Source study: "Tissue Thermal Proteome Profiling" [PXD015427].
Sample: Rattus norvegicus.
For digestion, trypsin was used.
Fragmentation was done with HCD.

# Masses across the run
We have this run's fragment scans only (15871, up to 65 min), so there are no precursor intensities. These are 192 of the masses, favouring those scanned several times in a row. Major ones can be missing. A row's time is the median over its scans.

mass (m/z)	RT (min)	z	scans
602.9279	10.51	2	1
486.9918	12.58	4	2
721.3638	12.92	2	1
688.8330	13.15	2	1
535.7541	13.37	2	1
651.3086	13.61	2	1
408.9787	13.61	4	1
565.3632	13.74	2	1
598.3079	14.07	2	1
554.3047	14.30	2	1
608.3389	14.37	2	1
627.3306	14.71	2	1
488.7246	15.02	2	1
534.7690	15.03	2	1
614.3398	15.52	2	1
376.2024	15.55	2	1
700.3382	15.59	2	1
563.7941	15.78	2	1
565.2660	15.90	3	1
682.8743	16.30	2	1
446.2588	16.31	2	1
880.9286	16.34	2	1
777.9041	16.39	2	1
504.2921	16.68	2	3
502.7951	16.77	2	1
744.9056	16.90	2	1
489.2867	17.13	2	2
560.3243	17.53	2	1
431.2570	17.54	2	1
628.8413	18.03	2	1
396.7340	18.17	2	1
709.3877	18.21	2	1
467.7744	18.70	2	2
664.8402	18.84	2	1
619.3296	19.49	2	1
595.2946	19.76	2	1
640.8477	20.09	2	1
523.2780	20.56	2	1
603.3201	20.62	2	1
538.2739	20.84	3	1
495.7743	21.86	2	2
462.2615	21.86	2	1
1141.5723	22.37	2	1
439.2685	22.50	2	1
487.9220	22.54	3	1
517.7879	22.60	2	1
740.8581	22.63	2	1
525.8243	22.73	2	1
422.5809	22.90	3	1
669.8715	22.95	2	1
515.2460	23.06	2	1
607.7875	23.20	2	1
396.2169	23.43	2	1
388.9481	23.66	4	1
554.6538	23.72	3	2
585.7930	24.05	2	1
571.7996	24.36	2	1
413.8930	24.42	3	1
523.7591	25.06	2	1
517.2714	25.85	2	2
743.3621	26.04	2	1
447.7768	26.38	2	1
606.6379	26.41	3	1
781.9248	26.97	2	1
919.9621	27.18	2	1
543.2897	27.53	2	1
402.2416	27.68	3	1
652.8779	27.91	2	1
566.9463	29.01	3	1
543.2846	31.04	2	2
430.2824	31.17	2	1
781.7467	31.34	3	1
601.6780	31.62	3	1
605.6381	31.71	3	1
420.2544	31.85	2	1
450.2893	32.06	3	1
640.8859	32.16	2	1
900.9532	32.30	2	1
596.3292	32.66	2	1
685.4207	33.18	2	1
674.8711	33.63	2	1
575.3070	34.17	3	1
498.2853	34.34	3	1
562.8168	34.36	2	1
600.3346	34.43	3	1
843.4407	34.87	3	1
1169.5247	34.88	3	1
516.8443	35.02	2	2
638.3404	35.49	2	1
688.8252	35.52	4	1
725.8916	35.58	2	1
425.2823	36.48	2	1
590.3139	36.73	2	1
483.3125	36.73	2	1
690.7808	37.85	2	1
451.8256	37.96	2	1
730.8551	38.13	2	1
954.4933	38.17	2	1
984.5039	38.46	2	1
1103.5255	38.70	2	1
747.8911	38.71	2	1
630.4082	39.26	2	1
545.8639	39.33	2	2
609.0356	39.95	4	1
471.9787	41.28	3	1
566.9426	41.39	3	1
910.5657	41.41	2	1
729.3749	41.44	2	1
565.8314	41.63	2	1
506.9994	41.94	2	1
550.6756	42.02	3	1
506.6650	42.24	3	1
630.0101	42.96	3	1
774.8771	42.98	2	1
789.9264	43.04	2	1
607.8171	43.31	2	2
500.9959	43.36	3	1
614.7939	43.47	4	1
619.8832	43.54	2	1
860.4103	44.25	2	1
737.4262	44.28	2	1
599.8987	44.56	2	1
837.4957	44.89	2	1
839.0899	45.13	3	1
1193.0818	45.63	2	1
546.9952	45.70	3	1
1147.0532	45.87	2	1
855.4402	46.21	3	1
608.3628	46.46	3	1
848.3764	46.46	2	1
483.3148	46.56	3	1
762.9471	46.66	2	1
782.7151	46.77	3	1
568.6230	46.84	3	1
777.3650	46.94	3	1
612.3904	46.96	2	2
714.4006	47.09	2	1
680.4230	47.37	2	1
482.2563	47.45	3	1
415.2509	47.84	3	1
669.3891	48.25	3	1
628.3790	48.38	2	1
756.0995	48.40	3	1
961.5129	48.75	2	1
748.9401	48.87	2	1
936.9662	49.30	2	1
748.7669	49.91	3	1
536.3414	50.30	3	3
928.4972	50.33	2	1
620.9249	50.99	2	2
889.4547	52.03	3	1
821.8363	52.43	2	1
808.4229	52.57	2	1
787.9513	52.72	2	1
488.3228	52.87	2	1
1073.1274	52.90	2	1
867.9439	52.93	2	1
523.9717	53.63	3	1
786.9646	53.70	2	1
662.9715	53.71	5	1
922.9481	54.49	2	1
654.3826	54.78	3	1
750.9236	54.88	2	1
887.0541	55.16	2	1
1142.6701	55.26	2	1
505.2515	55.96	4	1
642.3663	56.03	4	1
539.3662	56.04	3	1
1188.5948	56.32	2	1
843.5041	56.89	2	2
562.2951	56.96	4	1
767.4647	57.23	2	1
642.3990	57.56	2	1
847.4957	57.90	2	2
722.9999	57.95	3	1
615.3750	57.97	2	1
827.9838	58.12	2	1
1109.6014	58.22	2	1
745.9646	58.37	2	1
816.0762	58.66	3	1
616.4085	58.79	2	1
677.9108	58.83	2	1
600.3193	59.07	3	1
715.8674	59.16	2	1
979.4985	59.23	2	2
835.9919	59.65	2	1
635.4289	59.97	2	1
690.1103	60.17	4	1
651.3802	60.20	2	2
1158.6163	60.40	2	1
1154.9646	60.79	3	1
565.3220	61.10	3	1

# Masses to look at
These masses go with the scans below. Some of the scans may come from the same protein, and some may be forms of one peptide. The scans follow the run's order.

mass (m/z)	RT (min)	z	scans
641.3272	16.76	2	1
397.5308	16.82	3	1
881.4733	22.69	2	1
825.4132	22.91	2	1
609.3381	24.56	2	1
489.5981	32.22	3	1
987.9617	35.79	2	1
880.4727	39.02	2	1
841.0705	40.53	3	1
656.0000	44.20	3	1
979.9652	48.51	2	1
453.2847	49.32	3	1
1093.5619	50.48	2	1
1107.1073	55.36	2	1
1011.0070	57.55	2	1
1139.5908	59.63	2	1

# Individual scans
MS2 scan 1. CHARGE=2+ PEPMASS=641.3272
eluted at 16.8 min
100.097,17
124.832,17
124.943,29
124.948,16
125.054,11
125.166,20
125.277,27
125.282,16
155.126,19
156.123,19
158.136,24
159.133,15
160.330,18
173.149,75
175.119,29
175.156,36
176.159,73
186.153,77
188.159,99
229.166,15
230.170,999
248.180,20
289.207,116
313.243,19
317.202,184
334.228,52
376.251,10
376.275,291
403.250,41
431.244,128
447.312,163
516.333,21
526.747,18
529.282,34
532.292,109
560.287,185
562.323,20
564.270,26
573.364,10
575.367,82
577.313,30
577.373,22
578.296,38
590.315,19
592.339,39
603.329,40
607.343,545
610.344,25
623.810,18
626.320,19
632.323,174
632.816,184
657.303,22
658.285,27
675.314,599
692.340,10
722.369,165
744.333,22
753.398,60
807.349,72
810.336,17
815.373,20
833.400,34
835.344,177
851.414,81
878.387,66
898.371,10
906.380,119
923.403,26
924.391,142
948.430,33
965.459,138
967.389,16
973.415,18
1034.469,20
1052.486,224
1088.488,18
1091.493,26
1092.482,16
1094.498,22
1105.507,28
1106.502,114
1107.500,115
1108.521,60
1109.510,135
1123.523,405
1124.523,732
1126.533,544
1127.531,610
Candidate peptides:
1. [+229.1629]-SNEDC[+57.0215]AK[+229.1629]: confident, 99%
Source protein: Rab GTPase-binding effector protein 2 (Rabep2, Q62835)
Ions assigned: whole tag at 230.17; b4 at 675.31; y3 at 607.34; y1 at 376.28; b3 at 560.29; b1 at 317.20; prec-NH3++ at 632.82; b5 at 835.34; prec-H2O++ at 632.32; y4 at 722.37; y2 at 447.31; y6 at 965.46; b2 at 431.24; b6 at 906.38; a1 at 289.21; a3 at 532.29; y5 at 851.41; a5 at 807.35; a6 at 878.39; a2 at 403.25; y5-H2O at 833.40; y6-NH3 at 948.43; b4-NH3 at 658.29; b4-H2O at 657.30; y3-NH3 at 590.32

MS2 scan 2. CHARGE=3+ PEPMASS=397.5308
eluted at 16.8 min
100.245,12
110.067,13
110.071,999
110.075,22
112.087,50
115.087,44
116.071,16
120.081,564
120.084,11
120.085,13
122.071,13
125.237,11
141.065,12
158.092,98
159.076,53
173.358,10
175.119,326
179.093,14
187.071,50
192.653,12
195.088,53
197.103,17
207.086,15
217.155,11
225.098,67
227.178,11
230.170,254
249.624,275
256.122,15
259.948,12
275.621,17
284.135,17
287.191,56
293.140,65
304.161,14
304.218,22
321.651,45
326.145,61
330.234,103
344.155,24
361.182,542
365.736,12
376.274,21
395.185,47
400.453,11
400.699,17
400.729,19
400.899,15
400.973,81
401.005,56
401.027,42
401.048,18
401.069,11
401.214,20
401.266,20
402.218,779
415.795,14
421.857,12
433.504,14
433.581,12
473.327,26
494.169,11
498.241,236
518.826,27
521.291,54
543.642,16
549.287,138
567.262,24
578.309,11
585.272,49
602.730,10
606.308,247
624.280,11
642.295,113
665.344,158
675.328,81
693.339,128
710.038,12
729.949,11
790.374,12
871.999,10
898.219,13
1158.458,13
Candidate peptides:
1. [+229.1629]-GDFGSHGER: confident, 99%
Source protein: Transcription factor 20 (Tcf20, A0A8I5YBI4)
Ions assigned: H immonium at 110.07; b2 at 402.22; F immonium at 120.08; y3 at 361.18; y1 at 175.12; y4++ at 249.62; whole tag at 230.17; b4 at 606.31; y4 at 498.24; a5 at 665.34; b3 at 549.29; b5 at 693.34; y6 at 642.30; y1-NH3 at 158.09; b5-H2O at 675.33; SH internal at 225.10; y5++ at 293.14; b1 at 287.19; a3 at 521.29; HG internal at 195.09; GE-CO internal at 159.08; GE internal at 187.07; R-NH3 immonium at 112.09; y5 at 585.27; y7++ at 395.19; y6++ at 321.65; y3-NH3 at 344.16; y5-H2O at 567.26; y5-H2O++ at 284.14; SH-CO internal at 197.10; SH-H2O internal at 207.09; y2 at 304.16; y6-H2O at 624.28; a4 at 578.31

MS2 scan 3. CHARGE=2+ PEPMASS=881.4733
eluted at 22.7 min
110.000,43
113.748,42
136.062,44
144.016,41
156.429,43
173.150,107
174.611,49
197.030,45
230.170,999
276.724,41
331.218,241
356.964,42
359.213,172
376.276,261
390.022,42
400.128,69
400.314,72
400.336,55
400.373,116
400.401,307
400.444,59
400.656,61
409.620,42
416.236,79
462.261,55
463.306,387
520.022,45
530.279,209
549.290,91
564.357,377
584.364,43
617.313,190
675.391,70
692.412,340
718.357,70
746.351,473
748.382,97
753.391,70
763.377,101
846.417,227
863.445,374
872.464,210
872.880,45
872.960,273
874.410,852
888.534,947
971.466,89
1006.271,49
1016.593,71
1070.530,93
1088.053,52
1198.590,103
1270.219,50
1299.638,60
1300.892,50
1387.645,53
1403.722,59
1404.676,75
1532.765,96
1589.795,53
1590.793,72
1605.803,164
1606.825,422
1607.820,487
Candidate peptides:
1. [+229.1629]-EGNSEQPVQTSK[+229.1629]: confident, 99%
Source protein: Rcor3 protein (Rcor3, B5DFE7)
Ions assigned: whole tag at 230.17; y6 at 888.53; b6 at 874.41; b5 at 746.35; y2 at 463.31; y3 at 564.36; y4 at 692.41; prec-NH3++ at 872.96; y1 at 376.28; a1 at 331.22; a6 at 846.42; prec-H2O++ at 872.46; b3 at 530.28; b4 at 617.31; b1 at 359.21; b9 at 1198.59; b8 at 1070.53; b7 at 971.47; b2 at 416.24; y7 at 1016.59; a5 at 718.36; y4-NH3 at 675.39; b10 at 1299.64; y11 at 1403.72

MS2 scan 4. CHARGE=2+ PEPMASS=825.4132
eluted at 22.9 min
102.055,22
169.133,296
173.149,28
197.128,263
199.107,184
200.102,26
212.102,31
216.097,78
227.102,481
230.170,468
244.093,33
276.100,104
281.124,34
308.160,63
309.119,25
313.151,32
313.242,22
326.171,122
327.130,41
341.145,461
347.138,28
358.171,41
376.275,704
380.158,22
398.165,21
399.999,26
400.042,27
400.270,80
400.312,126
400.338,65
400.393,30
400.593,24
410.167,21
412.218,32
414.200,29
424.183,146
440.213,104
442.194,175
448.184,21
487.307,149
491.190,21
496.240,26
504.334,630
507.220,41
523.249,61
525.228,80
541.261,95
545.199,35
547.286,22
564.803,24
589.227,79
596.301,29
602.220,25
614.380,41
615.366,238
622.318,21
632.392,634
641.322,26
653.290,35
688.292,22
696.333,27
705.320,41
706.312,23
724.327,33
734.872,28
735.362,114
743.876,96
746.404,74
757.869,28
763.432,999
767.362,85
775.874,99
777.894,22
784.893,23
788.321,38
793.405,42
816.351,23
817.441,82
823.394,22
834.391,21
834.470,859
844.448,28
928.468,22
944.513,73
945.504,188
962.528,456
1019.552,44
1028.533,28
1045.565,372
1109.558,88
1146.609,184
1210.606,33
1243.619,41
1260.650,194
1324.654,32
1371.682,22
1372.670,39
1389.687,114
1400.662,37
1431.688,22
Candidate peptides:
1. VPENTM[+15.9949]QAMQQK[+229.1629]: confident, 99%
Source protein: Alpha-actinin-1 (Actn1, Q9Z1P2)
Ions assigned: y4 at 763.43; y5 at 834.47; y1 at 376.28; y3 at 632.39; y2 at 504.33; PE internal at 227.10; whole tag at 230.17; PEN internal at 341.15; y6 at 962.53; y7-CH4SO at 1045.57; a2 at 169.13; b2 at 197.13; y3-NH3 at 615.37; y9-CH4SO at 1260.65; y6-NH3 at 945.50; y8-CH4SO at 1146.61; PE-CO internal at 199.11; PENT internal at 442.19; y2-NH3 at 487.31; b3 at 326.17; b4 at 440.21; M[+15.9949]Q internal at 276.10; y11++ at 775.87; y11-CH4SO++ at 743.88; b5 at 541.26; y7 at 1109.56; y11-NH3++ at 767.36; y5-NH3 at 817.44; PENTM[+15.9949] internal at 589.23; NT internal at 216.10; y4-NH3 at 746.40; b3-H2O at 308.16; b5-H2O at 523.25; y3-H2O at 614.38; EN internal at 244.09; y8 at 1210.61; a4 at 412.22; y9 at 1324.65; M[+15.9949]QA internal at 347.14; QA internal at 200.10; b7 at 816.35; E immonium at 102.06; b6 at 688.29; b8-CH4SO at 823.39; TM[+15.9949]QA internal at 448.18; NTM[+15.9949]Q internal at 491.19

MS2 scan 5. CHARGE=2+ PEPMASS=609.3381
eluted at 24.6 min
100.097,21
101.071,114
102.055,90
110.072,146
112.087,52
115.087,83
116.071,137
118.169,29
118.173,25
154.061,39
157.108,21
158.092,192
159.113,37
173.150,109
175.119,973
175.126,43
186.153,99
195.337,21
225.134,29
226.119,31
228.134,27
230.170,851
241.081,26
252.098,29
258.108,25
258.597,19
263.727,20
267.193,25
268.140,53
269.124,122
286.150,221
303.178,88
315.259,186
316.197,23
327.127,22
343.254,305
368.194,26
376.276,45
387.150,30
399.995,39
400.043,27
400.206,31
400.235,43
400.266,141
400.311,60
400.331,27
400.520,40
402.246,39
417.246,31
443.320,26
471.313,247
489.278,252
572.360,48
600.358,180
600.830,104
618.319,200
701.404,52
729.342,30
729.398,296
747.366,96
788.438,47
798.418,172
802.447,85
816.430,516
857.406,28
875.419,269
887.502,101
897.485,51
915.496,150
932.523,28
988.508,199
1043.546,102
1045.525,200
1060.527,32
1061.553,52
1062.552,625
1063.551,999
Candidate peptides:
1. [+229.1629]-LQEESVQR: confident, 99%
Source protein: Polypeptide N-acetylgalactosaminyltransferase (Galnt12, D4A849)
Ions assigned: y1 at 175.12; whole tag at 230.17; b5 at 816.43; b1 at 343.25; b4 at 729.40; y7 at 875.42; y4 at 489.28; b2 at 471.31; y2-NH3 at 286.15; y5 at 618.32; y1-NH3 at 158.09; a1 at 315.26; b3 at 600.36; b5-H2O at 798.42; b6 at 915.50; Q immonium at 101.07; prec-NH3++ at 600.83; b7 at 1043.55; a6 at 887.50; y6 at 747.37; E immonium at 102.06; y2 at 303.18; a4 at 701.40; R-NH3 immonium at 112.09; b6-H2O at 897.49; a3 at 572.36; a5 at 788.44; y3 at 402.25; QEE internal at 387.15; y7-H2O at 857.41; VQ internal at 228.13; a2 at 443.32; QE internal at 258.11; y1-H2O at 157.11

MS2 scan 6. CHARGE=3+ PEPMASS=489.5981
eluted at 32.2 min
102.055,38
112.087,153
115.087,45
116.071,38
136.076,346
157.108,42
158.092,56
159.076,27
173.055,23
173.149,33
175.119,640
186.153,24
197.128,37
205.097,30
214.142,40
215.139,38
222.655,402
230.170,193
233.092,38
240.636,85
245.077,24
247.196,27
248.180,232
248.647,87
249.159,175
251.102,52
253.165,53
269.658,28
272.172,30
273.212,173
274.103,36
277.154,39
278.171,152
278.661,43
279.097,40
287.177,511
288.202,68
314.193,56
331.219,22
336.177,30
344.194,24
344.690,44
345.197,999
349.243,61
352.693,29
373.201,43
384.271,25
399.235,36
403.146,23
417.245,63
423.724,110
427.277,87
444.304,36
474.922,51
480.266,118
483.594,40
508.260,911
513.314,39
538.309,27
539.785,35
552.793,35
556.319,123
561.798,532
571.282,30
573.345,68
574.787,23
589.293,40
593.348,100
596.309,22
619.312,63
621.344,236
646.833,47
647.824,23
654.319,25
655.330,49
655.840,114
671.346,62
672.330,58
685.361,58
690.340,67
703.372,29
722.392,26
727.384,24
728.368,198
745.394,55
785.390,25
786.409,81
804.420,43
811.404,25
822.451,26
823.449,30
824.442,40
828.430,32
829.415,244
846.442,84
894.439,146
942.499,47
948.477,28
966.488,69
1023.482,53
Candidate peptides:
1. [+229.1629]-N[+0.9840]YITGDELRR: confident, 99%
Source protein: Alpha-actinin-1 (Actn1, Q9Z1P2)
Ions assigned: b1 at 345.20; b2 at 508.26; y1 at 175.12; y9++ at 561.80; y4++ at 287.18; y3++ at 222.66; Y immonium at 136.08; y7-NH3 at 829.42; b3 at 621.34; y6-NH3 at 728.37; whole tag at 230.17; YI-CO internal at 249.16; R-NH3 immonium at 112.09; y4-H2O++ at 278.17; b6 at 894.44; y4-NH3 at 556.32; y8++ at 480.27; y7++ at 423.72; a3 at 593.35; y3-NH3 at 427.28; y7 at 846.44; y4 at 573.35; y5-NH3 at 671.35; y2-NH3 at 314.19; y1-NH3 at 158.09; y6 at 745.39; b7 at 1023.48; y8-NH3 at 942.50; b9++ at 646.83; y5++ at 344.69; y4-NH3++ at 278.66; y6++ at 373.20; y1-H2O at 157.11; y3-NH3++ at 214.14; prec-H2O+++ at 483.59; YI internal at 277.15; E immonium at 102.06; IT internal at 215.14; IT-H2O internal at 197.13; y3 at 444.30; TGD internal at 274.10; ELR internal at 399.24; y9-H2O++ at 552.79; y7-H2O at 828.43; y5-NH3++ at 336.18; TG internal at 159.08; b4 at 722.39; y6-H2O at 727.38; DE internal at 245.08; TGDE internal at 403.15; GD internal at 173.06; y2 at 331.22

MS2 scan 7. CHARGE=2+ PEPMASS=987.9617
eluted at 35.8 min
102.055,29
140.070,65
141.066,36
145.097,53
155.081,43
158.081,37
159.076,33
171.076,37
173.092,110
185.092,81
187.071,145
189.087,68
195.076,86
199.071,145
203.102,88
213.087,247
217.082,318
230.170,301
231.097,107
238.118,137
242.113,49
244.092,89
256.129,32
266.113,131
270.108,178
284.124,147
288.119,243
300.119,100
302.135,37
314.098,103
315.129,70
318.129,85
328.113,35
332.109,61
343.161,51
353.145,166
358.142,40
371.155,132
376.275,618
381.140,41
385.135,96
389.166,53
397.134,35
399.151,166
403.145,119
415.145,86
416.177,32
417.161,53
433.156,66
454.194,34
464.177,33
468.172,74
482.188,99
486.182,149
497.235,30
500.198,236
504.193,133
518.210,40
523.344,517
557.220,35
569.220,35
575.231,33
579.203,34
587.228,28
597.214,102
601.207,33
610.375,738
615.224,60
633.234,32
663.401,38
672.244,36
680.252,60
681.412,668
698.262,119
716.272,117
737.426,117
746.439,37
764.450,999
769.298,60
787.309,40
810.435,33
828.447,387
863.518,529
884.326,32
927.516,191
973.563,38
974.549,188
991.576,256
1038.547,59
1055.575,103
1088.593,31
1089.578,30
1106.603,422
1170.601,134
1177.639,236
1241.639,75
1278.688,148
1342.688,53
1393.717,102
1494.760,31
Candidate peptides:
1. ETADTDTADQVM[+15.9949]ASFK[+229.1629]: confident, 99%
Source protein: Alpha-actinin-1 (Actn1, Q9Z1P2)
Ions assigned: y5-CH4SO at 764.45; y3 at 610.38; y4 at 681.41; y1 at 376.28; y6-CH4SO at 863.52; y2 at 523.34; y8-CH4SO at 1106.60; y5 at 828.45; whole tag at 230.17; y7-CH4SO at 991.58; b2-H2O at 213.09; TAD internal at 288.12; b5-H2O at 500.20; y9-CH4SO at 1177.64; y6 at 927.52; TAD-H2O internal at 270.11; b4-H2O at 399.15; y10-CH4SO at 1278.69; b3-H2O at 284.12; y8 at 1170.60; ADTD internal at 403.15; b7-H2O at 716.27; b2 at 231.10; y7 at 1055.58; DTD-H2O internal at 314.10; y11-CH4SO at 1393.72; TDT-H2O internal at 300.12; a2 at 203.10; TDT internal at 318.13; y9 at 1241.64; ADQ internal at 315.13; DTDT internal at 433.16; DTD internal at 332.11; b6-H2O at 615.22; y7-NH3 at 1038.55; y10 at 1342.69; b4 at 417.16; a4 at 389.17; DQV internal at 343.16; b8-H2O at 787.31; b5 at 518.21; y4-H2O at 663.40; b3 at 302.14; y5-H2O at 810.44; b6 at 633.23; TADQ internal at 416.18; y12-CH4SO at 1494.76; a1 at 102.06

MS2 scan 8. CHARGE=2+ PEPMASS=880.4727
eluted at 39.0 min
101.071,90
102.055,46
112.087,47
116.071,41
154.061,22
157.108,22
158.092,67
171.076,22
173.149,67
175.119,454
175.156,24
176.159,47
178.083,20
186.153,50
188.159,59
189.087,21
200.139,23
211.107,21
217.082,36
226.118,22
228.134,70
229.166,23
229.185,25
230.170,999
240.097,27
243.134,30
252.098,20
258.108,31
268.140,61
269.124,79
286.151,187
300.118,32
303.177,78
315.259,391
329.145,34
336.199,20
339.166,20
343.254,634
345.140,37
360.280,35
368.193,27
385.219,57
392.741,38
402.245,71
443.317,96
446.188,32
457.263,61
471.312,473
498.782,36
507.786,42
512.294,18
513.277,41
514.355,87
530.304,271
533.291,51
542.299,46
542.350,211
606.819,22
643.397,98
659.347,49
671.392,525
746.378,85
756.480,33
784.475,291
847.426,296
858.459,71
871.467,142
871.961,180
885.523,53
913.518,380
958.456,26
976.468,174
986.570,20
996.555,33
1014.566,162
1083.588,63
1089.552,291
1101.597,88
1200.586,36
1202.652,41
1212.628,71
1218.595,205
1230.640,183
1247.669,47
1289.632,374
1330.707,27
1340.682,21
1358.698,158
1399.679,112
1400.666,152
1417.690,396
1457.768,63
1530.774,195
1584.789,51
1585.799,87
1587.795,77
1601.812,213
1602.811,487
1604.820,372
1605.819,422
Candidate peptides:
1. [+229.1629]-LQAELETSEQVQR: confident, 99%
Source protein: Rab GTPase-binding effector protein 2 (Rabep2, Q62835)
Ions assigned: whole tag at 230.17; b1 at 343.25; b4 at 671.39; b2 at 471.31; y1 at 175.12; y12 at 1417.69; a1 at 315.26; b6 at 913.52; y11 at 1289.63; y7 at 847.43; b5 at 784.48; y9 at 1089.55; y4 at 530.30; b3 at 542.35; y10 at 1218.60; y2-NH3 at 286.15; b9 at 1230.64; prec-NH3++ at 871.96; y8 at 976.47; b7 at 1014.57; b10 at 1358.70; y12-NH3 at 1400.67; prec-H2O++ at 871.47; y12-H2O at 1399.68; a4 at 643.40; a2 at 443.32; Q immonium at 101.07; b8 at 1101.60; a3 at 514.36; y6 at 746.38; y2 at 303.18; b9-H2O at 1212.63; y3 at 402.25; QV internal at 228.13; y1-NH3 at 158.09; b8-H2O at 1083.59; b11 at 1457.77; y3-NH3 at 385.22; a6 at 885.52; y5 at 659.35; R-NH3 immonium at 112.09; E immonium at 102.06; a9 at 1202.65; y4-NH3 at 513.28; SEQ internal at 345.14; y10-H2O at 1200.59; SE internal at 217.08; QAE internal at 329.15; a5 at 756.48; b7-H2O at 996.56; TSEQ internal at 446.19; EQ internal at 258.11; EL internal at 243.13; EQ-H2O internal at 240.10; a10 at 1330.71; y8-H2O at 958.46; QV-CO internal at 200.14; y1-H2O at 157.11; TS-H2O internal at 171.08; TS internal at 189.09; b10-H2O at 1340.68; a7 at 986.57; y4-H2O at 512.29

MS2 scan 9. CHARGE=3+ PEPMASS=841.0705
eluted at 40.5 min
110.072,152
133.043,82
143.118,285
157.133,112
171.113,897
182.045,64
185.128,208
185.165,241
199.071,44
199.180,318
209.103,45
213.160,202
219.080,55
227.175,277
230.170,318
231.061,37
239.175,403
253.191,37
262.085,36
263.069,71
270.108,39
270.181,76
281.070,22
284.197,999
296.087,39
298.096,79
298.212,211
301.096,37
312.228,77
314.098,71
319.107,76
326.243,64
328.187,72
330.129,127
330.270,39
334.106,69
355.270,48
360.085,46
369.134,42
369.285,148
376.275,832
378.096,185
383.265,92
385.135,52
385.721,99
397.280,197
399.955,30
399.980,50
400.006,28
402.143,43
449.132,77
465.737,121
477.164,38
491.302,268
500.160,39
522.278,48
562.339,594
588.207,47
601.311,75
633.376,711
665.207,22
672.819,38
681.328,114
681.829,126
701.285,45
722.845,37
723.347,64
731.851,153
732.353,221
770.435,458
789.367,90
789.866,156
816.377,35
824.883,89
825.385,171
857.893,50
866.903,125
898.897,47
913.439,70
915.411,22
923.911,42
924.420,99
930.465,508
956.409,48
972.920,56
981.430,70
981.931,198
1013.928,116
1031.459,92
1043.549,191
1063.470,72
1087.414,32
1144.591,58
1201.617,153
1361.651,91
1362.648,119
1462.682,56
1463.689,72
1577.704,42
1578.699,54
Candidate peptides:
1. VAILVDDM[+15.9949]ADTC[+57.0215]GTIC[+57.0215]HAADK[+229.1629]: confident, 99%
Source protein: Ribose-phosphate pyrophosphokinase 2 (Prps2, P09330) (or a close relative)
Ions assigned: b3 at 284.20; b2 at 171.11; y1 at 376.28; y4 at 633.38; y3 at 562.34; y6 at 930.47; y5 at 770.44; whole tag at 230.17; IL-CO internal at 199.18; a2 at 143.12; IL internal at 227.18; y2 at 491.30; LV-CO internal at 185.17; y11++ M+1 at 732.35; AIL internal at 298.21; AI internal at 185.13; LV internal at 213.16; b4 at 397.28; y7 at 1043.55; DDM[+15.9949] internal at 378.10; y13++ M+1 at 825.39; y12++ M+1 at 789.87; y11++ at 731.85; y9 at 1201.62; H immonium at 110.07; a4 at 369.29; VDD internal at 330.13; y10++ M+1 at 681.83; y6++ at 465.74; y10 M+1 at 1362.65; y10++ at 681.33; AI-CO internal at 157.13; y5++ at 385.72; y10 at 1361.65; y12++ at 789.37; y13++ at 824.88; C(cam) immonium at 133.04; C[+57.0215]H internal at 298.10; DDM[+15.9949]A internal at 449.13; TC[+57.0215]G internal at 319.11; y9++ at 601.31; LVD internal at 328.19; DM[+15.9949] internal at 263.07; y6-NH3 at 913.44; DM[+15.9949]A internal at 334.11; ILV internal at 326.24; y11-H2O++ M+1 at 723.35; y8 at 1144.59; M[+15.9949]A internal at 219.08; y7++ at 522.28; HA internal at 209.10; C[+57.0215]HA internal at 369.13; VDDM[+15.9949] internal at 477.16; y10-NH3++ at 672.82; y11-H2O++ at 722.85; TC[+57.0215]G-H2O internal at 301.10; DD internal at 231.06; TC[+57.0215] internal at 262.09; y13-NH3++ at 816.38

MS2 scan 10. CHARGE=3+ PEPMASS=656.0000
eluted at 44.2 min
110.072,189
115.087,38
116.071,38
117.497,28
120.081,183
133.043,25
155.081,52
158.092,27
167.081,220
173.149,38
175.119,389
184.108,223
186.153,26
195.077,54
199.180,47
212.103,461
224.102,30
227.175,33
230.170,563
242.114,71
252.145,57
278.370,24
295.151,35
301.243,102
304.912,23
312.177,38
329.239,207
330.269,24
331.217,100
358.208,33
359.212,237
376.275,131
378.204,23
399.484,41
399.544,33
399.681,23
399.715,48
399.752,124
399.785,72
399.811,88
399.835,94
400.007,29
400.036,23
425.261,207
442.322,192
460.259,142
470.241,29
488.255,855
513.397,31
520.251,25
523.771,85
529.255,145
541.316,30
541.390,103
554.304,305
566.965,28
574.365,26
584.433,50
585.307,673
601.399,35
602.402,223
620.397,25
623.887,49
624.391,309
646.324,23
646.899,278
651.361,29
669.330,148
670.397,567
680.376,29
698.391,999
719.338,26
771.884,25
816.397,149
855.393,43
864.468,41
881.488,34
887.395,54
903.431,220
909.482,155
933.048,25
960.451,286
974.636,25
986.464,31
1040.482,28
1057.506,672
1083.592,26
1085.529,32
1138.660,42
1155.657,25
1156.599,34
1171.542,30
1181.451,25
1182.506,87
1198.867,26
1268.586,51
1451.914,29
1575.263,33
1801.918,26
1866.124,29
Candidate peptides:
1. [+229.1629]-EEPLPNPGSFDELHR: confident, 99%
Source protein: Mitochondrial import receptor subunit TOM40B (Tomm40l, A4F267)
Ions assigned: b4 at 698.39; b2 at 488.26; b3 at 585.31; y9 at 1057.51; a4 at 670.40; whole tag at 230.17; PN internal at 212.10; y1 at 175.12; y4 at 554.30; y8 at 960.45; b1 at 359.21; PN-CO internal at 184.11; y7 at 903.43; y3 at 425.26; H immonium at 110.07; F immonium at 120.08; b6 at 909.48; y6 at 816.40; y5 at 669.33; y9++ at 529.26; a2 at 460.26; a1 at 331.22; PGS internal at 242.11; PG internal at 155.08; y2 at 312.18; y2-NH3 at 295.15; a6 at 881.49; PGS-H2O internal at 224.10; y10 at 1171.54; b2-H2O at 470.24; b4-H2O at 680.38; y9-NH3 at 1040.48; y1-NH3 at 158.09; y9-H2O++ at 520.25

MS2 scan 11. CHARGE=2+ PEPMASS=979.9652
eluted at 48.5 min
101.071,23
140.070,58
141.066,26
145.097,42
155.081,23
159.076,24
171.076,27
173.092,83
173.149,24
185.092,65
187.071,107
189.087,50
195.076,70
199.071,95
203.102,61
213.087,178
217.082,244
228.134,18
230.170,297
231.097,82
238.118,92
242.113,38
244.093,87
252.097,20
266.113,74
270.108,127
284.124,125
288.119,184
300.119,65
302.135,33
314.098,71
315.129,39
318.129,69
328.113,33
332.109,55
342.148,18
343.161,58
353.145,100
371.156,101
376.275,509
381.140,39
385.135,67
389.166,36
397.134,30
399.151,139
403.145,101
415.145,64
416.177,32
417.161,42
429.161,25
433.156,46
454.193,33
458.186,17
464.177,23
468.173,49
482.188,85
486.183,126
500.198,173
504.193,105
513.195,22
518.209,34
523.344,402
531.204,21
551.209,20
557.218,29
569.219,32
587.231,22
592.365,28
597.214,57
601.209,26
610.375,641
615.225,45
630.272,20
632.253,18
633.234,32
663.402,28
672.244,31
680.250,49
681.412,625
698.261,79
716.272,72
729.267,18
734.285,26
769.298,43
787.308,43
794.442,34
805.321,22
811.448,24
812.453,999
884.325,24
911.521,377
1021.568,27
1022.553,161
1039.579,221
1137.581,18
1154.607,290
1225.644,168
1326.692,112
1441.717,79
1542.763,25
Against scan 7, this peptide measures about 15.99 Da lighter. The peaks in common include scan 7's b3, b4, b5, b6, y1, y2, y3 and y4. Moved by the same mass: that scan's y5 to 812.45, y6 to 911.52, y7 to 1039.58, y8 to 1154.61, y9 to 1225.64.
Candidate peptides:
1. ETADTDTADQVMASFK[+229.1629]: confident, 99%
Source protein: Alpha-actinin-1 (Actn1, Q9Z1P2)
Ions assigned: y5 at 812.45; y3 at 610.38; y4 at 681.41; y1 at 376.28; y2 at 523.34; y6 at 911.52; whole tag at 230.17; y8 at 1154.61; DT internal at 217.08; y7 at 1039.58; TAD internal at 288.12; b2-H2O at 213.09; b5-H2O at 500.20; y9 at 1225.64; y7-NH3 at 1022.55; b4-H2O at 399.15; TAD-H2O internal at 270.11; b3-H2O at 284.12; y10 at 1326.69; AD internal at 187.07; ADTD internal at 403.15; DT-H2O internal at 199.07; DQ internal at 244.09; TA internal at 173.09; b2 at 231.10; y11 at 1441.72; b7-H2O at 716.27; DTD-H2O internal at 314.10; TDT internal at 318.13; TDT-H2O internal at 300.12; a2 at 203.10; DQV internal at 343.16; DTD internal at 332.11; DT-CO internal at 189.09; DTDT internal at 433.16; b6-H2O at 615.23; b8-H2O at 787.31; b4 at 417.16; TA-CO internal at 145.10; ADQ internal at 315.13; a4 at 389.17; y5-H2O at 794.44; b5 at 518.21; b3 at 302.14; b6 at 633.23; TADQ internal at 416.18; y3-H2O at 592.37; y4-H2O at 663.40; y7-H2O at 1021.57; b7 at 734.29; AS-H2O internal at 141.07; y12 at 1542.76; AS internal at 159.08; Q immonium at 101.07; TA-H2O internal at 155.08; b8 at 805.32; y8-NH3 at 1137.58; QV internal at 228.13

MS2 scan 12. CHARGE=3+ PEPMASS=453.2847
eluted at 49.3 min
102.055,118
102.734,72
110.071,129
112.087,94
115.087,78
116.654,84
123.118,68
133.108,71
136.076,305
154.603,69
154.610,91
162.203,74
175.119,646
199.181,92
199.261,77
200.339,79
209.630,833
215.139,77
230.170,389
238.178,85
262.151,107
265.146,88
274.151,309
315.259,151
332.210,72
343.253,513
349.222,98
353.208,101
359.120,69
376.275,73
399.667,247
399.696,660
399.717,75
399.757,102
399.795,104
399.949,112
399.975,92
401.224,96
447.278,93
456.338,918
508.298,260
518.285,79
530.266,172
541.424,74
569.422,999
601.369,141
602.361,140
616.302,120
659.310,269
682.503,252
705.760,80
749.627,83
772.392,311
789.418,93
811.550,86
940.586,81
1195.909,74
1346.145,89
Candidate peptides:
1. [+229.1629]-LLLLEESRR: confident, 99%
Source protein: BRD4 interacting chromatin remodeling complex associated protein (Bicra, D3ZQW8)
Ions assigned: b3 at 569.42; b2 at 456.34; y3++ at 209.63; y1 at 175.12; b1 at 343.25; whole tag at 230.17; y6-NH3 at 772.39; y4++ at 274.15; y5-NH3 at 659.31; y8++ at 508.30; b4 at 682.50; y4-NH3 at 530.27; a1 at 315.26; E immonium at 102.06; y3-NH3 at 401.22; R-NH3 immonium at 112.09; prec-H2O+++ at 447.28; y6 at 789.42; y4-H2O++ at 265.15; b5 at 811.55; b6 at 940.59; a3 at 541.42

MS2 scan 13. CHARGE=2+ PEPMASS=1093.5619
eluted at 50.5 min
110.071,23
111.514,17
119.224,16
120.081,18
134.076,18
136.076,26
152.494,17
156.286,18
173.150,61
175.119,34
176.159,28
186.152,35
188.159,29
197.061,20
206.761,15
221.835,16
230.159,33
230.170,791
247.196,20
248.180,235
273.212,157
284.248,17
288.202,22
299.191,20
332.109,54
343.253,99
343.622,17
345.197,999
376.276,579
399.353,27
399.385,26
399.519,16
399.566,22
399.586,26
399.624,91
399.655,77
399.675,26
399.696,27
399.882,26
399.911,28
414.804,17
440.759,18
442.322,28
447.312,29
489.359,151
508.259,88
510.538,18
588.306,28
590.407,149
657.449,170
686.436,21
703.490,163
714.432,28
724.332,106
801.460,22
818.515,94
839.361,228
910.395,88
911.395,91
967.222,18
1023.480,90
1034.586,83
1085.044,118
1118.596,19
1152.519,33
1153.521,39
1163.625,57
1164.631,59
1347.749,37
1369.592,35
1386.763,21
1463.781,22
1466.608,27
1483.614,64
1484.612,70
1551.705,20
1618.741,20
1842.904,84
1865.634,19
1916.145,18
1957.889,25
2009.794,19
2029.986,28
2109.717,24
Candidate peptides:
1. [+229.1629]-N[+0.9840]YTDDAIETDDLTIK[+229.1629]: confident, 99%
Source protein: Proteasome subunit alpha type-7 (Psma7, P48004)
Ions assigned: b1 at 345.20; whole tag at 230.17; y1 at 376.28; b5 at 839.36; y4 at 703.49; y2 at 489.36; y3 at 590.41; prec-NH3++ at 1085.04; b4 at 724.33; y5 at 818.52; b6 M+1 at 911.40; b7 at 1023.48; b6 at 910.40; b2 at 508.26; y7 at 1034.59; b11 M+1 at 1484.61; b11 at 1483.61; y8 M+1 at 1164.63; y8 at 1163.63; TDD internal at 332.11; b8 M+1 at 1153.52; y10 at 1347.75; b8 at 1152.52; b11-NH3 at 1466.61; Y immonium at 136.08

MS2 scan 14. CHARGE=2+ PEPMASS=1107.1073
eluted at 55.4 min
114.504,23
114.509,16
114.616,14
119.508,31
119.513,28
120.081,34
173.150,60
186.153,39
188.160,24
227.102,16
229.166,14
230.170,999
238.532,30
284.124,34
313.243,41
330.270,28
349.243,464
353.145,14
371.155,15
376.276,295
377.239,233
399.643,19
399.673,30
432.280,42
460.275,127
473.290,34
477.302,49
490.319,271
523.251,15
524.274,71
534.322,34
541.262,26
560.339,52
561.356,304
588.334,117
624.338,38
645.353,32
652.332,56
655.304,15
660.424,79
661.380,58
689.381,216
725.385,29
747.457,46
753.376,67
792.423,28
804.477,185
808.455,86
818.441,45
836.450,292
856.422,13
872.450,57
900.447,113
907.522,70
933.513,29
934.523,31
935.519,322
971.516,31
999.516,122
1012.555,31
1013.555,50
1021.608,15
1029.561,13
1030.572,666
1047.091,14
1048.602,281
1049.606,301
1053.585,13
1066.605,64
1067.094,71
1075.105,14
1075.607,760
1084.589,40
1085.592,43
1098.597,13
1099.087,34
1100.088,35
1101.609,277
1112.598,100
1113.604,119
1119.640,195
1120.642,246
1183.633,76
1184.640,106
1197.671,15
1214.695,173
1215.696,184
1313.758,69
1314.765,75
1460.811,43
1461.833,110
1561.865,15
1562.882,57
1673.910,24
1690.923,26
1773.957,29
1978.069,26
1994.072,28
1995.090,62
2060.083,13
Candidate peptides:
1. [+229.1629]-FM[+15.9949]QTFVLAPEGSVANK[+229.1629]: confident, 99%
Source protein: Ras GTPase-activating protein-binding protein 1 (G3bp1, D3ZYS7)
Ions assigned: whole tag at 230.17; y8 at 1030.57; a1 at 349.24; b6-CH4SO at 935.52; y3 at 561.36; b7-CH4SO M+1 at 1049.61; y1 at 376.28; b5-CH4SO at 836.45; b7-CH4SO at 1048.60; y9 at 1101.61; y2 at 490.32; b8-CH4SO M+1 at 1120.64; b1 at 377.24; b4-CH4SO at 689.38; b8-CH4SO at 1119.64; y6 at 804.48; y10 M+1 at 1215.70; y10 at 1214.70; b2-CH4SO at 460.28; b6 at 999.52; b7 M+1 at 1113.60; b3-CH4SO at 588.33; b5 at 900.45; b8 M+1 at 1184.64; b7 at 1112.60; y4 at 660.42; b8 at 1183.63; y11 M+1 at 1314.77; b2 at 524.27; y11 at 1313.76; b4 at 753.38; a5 at 872.45; b3 at 652.33; y5 at 747.46; y9-NH3 M+1 at 1085.59; y9-NH3 at 1084.59; a3 at 624.34; F immonium at 120.08; PEG internal at 284.12; y2-NH3 at 473.29; a6 at 971.52; y8-H2O at 1012.56; y7 M+1 at 934.52; y7 at 933.51; a4 at 725.39; PEGSVA internal at 541.26; PEGS internal at 371.16; y13 at 1561.87; y10-NH3 at 1197.67; prec-CH4SO++ at 1075.11; prec-NH3++ at 1098.60

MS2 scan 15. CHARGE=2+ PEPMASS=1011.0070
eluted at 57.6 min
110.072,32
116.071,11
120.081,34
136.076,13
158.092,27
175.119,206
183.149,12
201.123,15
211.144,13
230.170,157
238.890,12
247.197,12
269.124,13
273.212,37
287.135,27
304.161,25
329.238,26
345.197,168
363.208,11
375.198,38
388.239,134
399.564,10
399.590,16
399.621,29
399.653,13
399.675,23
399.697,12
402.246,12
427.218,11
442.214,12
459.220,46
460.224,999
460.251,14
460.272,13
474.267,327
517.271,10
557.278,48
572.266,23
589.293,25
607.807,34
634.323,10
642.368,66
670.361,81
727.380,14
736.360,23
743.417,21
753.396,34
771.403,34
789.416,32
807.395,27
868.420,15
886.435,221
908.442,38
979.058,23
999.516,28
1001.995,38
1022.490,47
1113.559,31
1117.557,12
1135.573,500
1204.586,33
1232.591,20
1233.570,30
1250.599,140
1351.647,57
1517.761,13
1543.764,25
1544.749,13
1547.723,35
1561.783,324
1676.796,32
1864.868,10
Candidate peptides:
1. [+229.1629]-DDPLTN[+0.9840]LNTAFDVAER: confident, 99%
Source protein: Alpha-actinin-1 (Actn1, Q9Z1P2)
Ions assigned: b2 at 460.22; y10 at 1135.57; y4 at 474.27; y14 at 1561.78; b6 at 886.44; y1 at 175.12; b1 at 345.20; whole tag at 230.17; y11 at 1250.60; b4 at 670.36; a4 at 642.37; y12 at 1351.65; b3 at 557.28; y9 at 1022.49; prec-H2O++ at 1002.00; y3 at 375.20; y8 at 908.44; b5-H2O at 753.40; F immonium at 120.08; b5 at 771.40; y15 at 1676.80; b8 at 1113.56; y11-NH3 at 1233.57; b7 at 999.52; y2-NH3 at 287.14; y7 at 807.40; y1-NH3 at 158.09; y5 at 589.29; y2 at 304.16; y14-H2O at 1543.76; y6 at 736.36; y5-NH3 at 572.27; a5 at 743.42; y11-H2O at 1232.59; b6-H2O at 868.42; PL internal at 211.14; y14-NH3 at 1544.75; y10-H2O at 1117.56; PL-CO internal at 183.15; b2-H2O at 442.21; DPLT internal at 427.22

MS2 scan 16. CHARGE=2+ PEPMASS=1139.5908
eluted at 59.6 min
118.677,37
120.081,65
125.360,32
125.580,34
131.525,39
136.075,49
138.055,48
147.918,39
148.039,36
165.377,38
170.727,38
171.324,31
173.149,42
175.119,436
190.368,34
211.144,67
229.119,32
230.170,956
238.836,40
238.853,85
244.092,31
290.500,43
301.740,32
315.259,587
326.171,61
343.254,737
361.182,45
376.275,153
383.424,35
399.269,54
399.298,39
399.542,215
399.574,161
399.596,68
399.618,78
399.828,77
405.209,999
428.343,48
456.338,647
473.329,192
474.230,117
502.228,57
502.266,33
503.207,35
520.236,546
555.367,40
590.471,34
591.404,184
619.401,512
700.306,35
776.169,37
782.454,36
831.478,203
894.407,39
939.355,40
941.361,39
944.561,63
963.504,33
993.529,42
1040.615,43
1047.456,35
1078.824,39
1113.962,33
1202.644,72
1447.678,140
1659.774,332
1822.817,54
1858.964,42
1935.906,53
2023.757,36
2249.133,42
Candidate peptides:
1. [+229.1629]-ILYPDLEEVQTLDN[+0.9840]TER: confident, 99%
Source protein: Deoxyuridine 5'-triphosphate nucleotidohydrolase (Dut, P70583)
Ions assigned: y3 at 405.21; whole tag at 230.17; b1 at 343.25; b2 at 456.34; a1 at 315.26; y4 at 520.24; b3 at 619.40; y1 at 175.12; y14 at 1659.77; b5 at 831.48; a3 at 591.40; y12 at 1447.68; b8 at 1202.64; b6 at 944.56; PDL internal at 326.17; y4-H2O at 502.23; y15 at 1822.82; y16 at 1935.91; Y immonium at 136.08; a2 at 428.34; y4-NH3 at 503.21; DL internal at 229.12

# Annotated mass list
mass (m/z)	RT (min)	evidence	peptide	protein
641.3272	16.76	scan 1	[+229.1629]-SNEDC[+57.0215]AK[+229.1629]	Rabep2
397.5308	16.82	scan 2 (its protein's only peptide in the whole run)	[+229.1629]-GDFGSHGER	Tcf20 (rests on one peptide)
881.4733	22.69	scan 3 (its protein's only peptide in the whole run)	[+229.1629]-EGNSEQPVQTSK[+229.1629]	Rcor3 (rests on one peptide)
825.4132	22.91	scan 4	VPENTM[+15.9949]QAMQQK[+229.1629]	Actn1
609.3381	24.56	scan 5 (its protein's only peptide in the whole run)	[+229.1629]-LQEESVQR	Galnt12 (rests on one peptide)
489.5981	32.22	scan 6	[+229.1629]-N[+0.9840]YITGDELRR	Actn1
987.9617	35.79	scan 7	ETADTDTADQVM[+15.9949]ASFK[+229.1629]	Actn1
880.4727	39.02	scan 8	[+229.1629]-LQAELETSEQVQR	Rabep2
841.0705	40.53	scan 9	VAILVDDM[+15.9949]ADTC[+57.0215]GTIC[+57.0215]HAADK[+229.1629]	Prps2 (or a close relative)
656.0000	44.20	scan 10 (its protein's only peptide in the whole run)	[+229.1629]-EEPLPNPGSFDELHR	Tomm40l (rests on one peptide)
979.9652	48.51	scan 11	ETADTDTADQVMASFK[+229.1629]	Actn1
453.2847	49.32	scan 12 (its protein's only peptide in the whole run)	[+229.1629]-LLLLEESRR	Bicra (rests on one peptide)
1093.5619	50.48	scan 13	[+229.1629]-N[+0.9840]YTDDAIETDDLTIK[+229.1629]	Psma7
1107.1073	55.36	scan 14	[+229.1629]-FM[+15.9949]QTFVLAPEGSVANK[+229.1629]	G3bp1
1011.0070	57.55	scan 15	[+229.1629]-DDPLTN[+0.9840]LNTAFDVAER	Actn1
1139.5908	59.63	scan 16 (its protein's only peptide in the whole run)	[+229.1629]-ILYPDLEEVQTLDN[+0.9840]TER	Dut (rests on one peptide)

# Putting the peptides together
- Scans 1 and 8: 2 peptides of Rab GTPase-binding effector protein 2 (Rabep2, Q62835). These scans cover residues 308-314 and 499-511 of its 554 residues.
- Scans 4, 6, 7, 11 and 15: 4 peptides of Alpha-actinin-1 (Actn1, Q9Z1P2). These scans cover residues 199-214, 301-312, 819-834 and 841-850 of its 892 residues.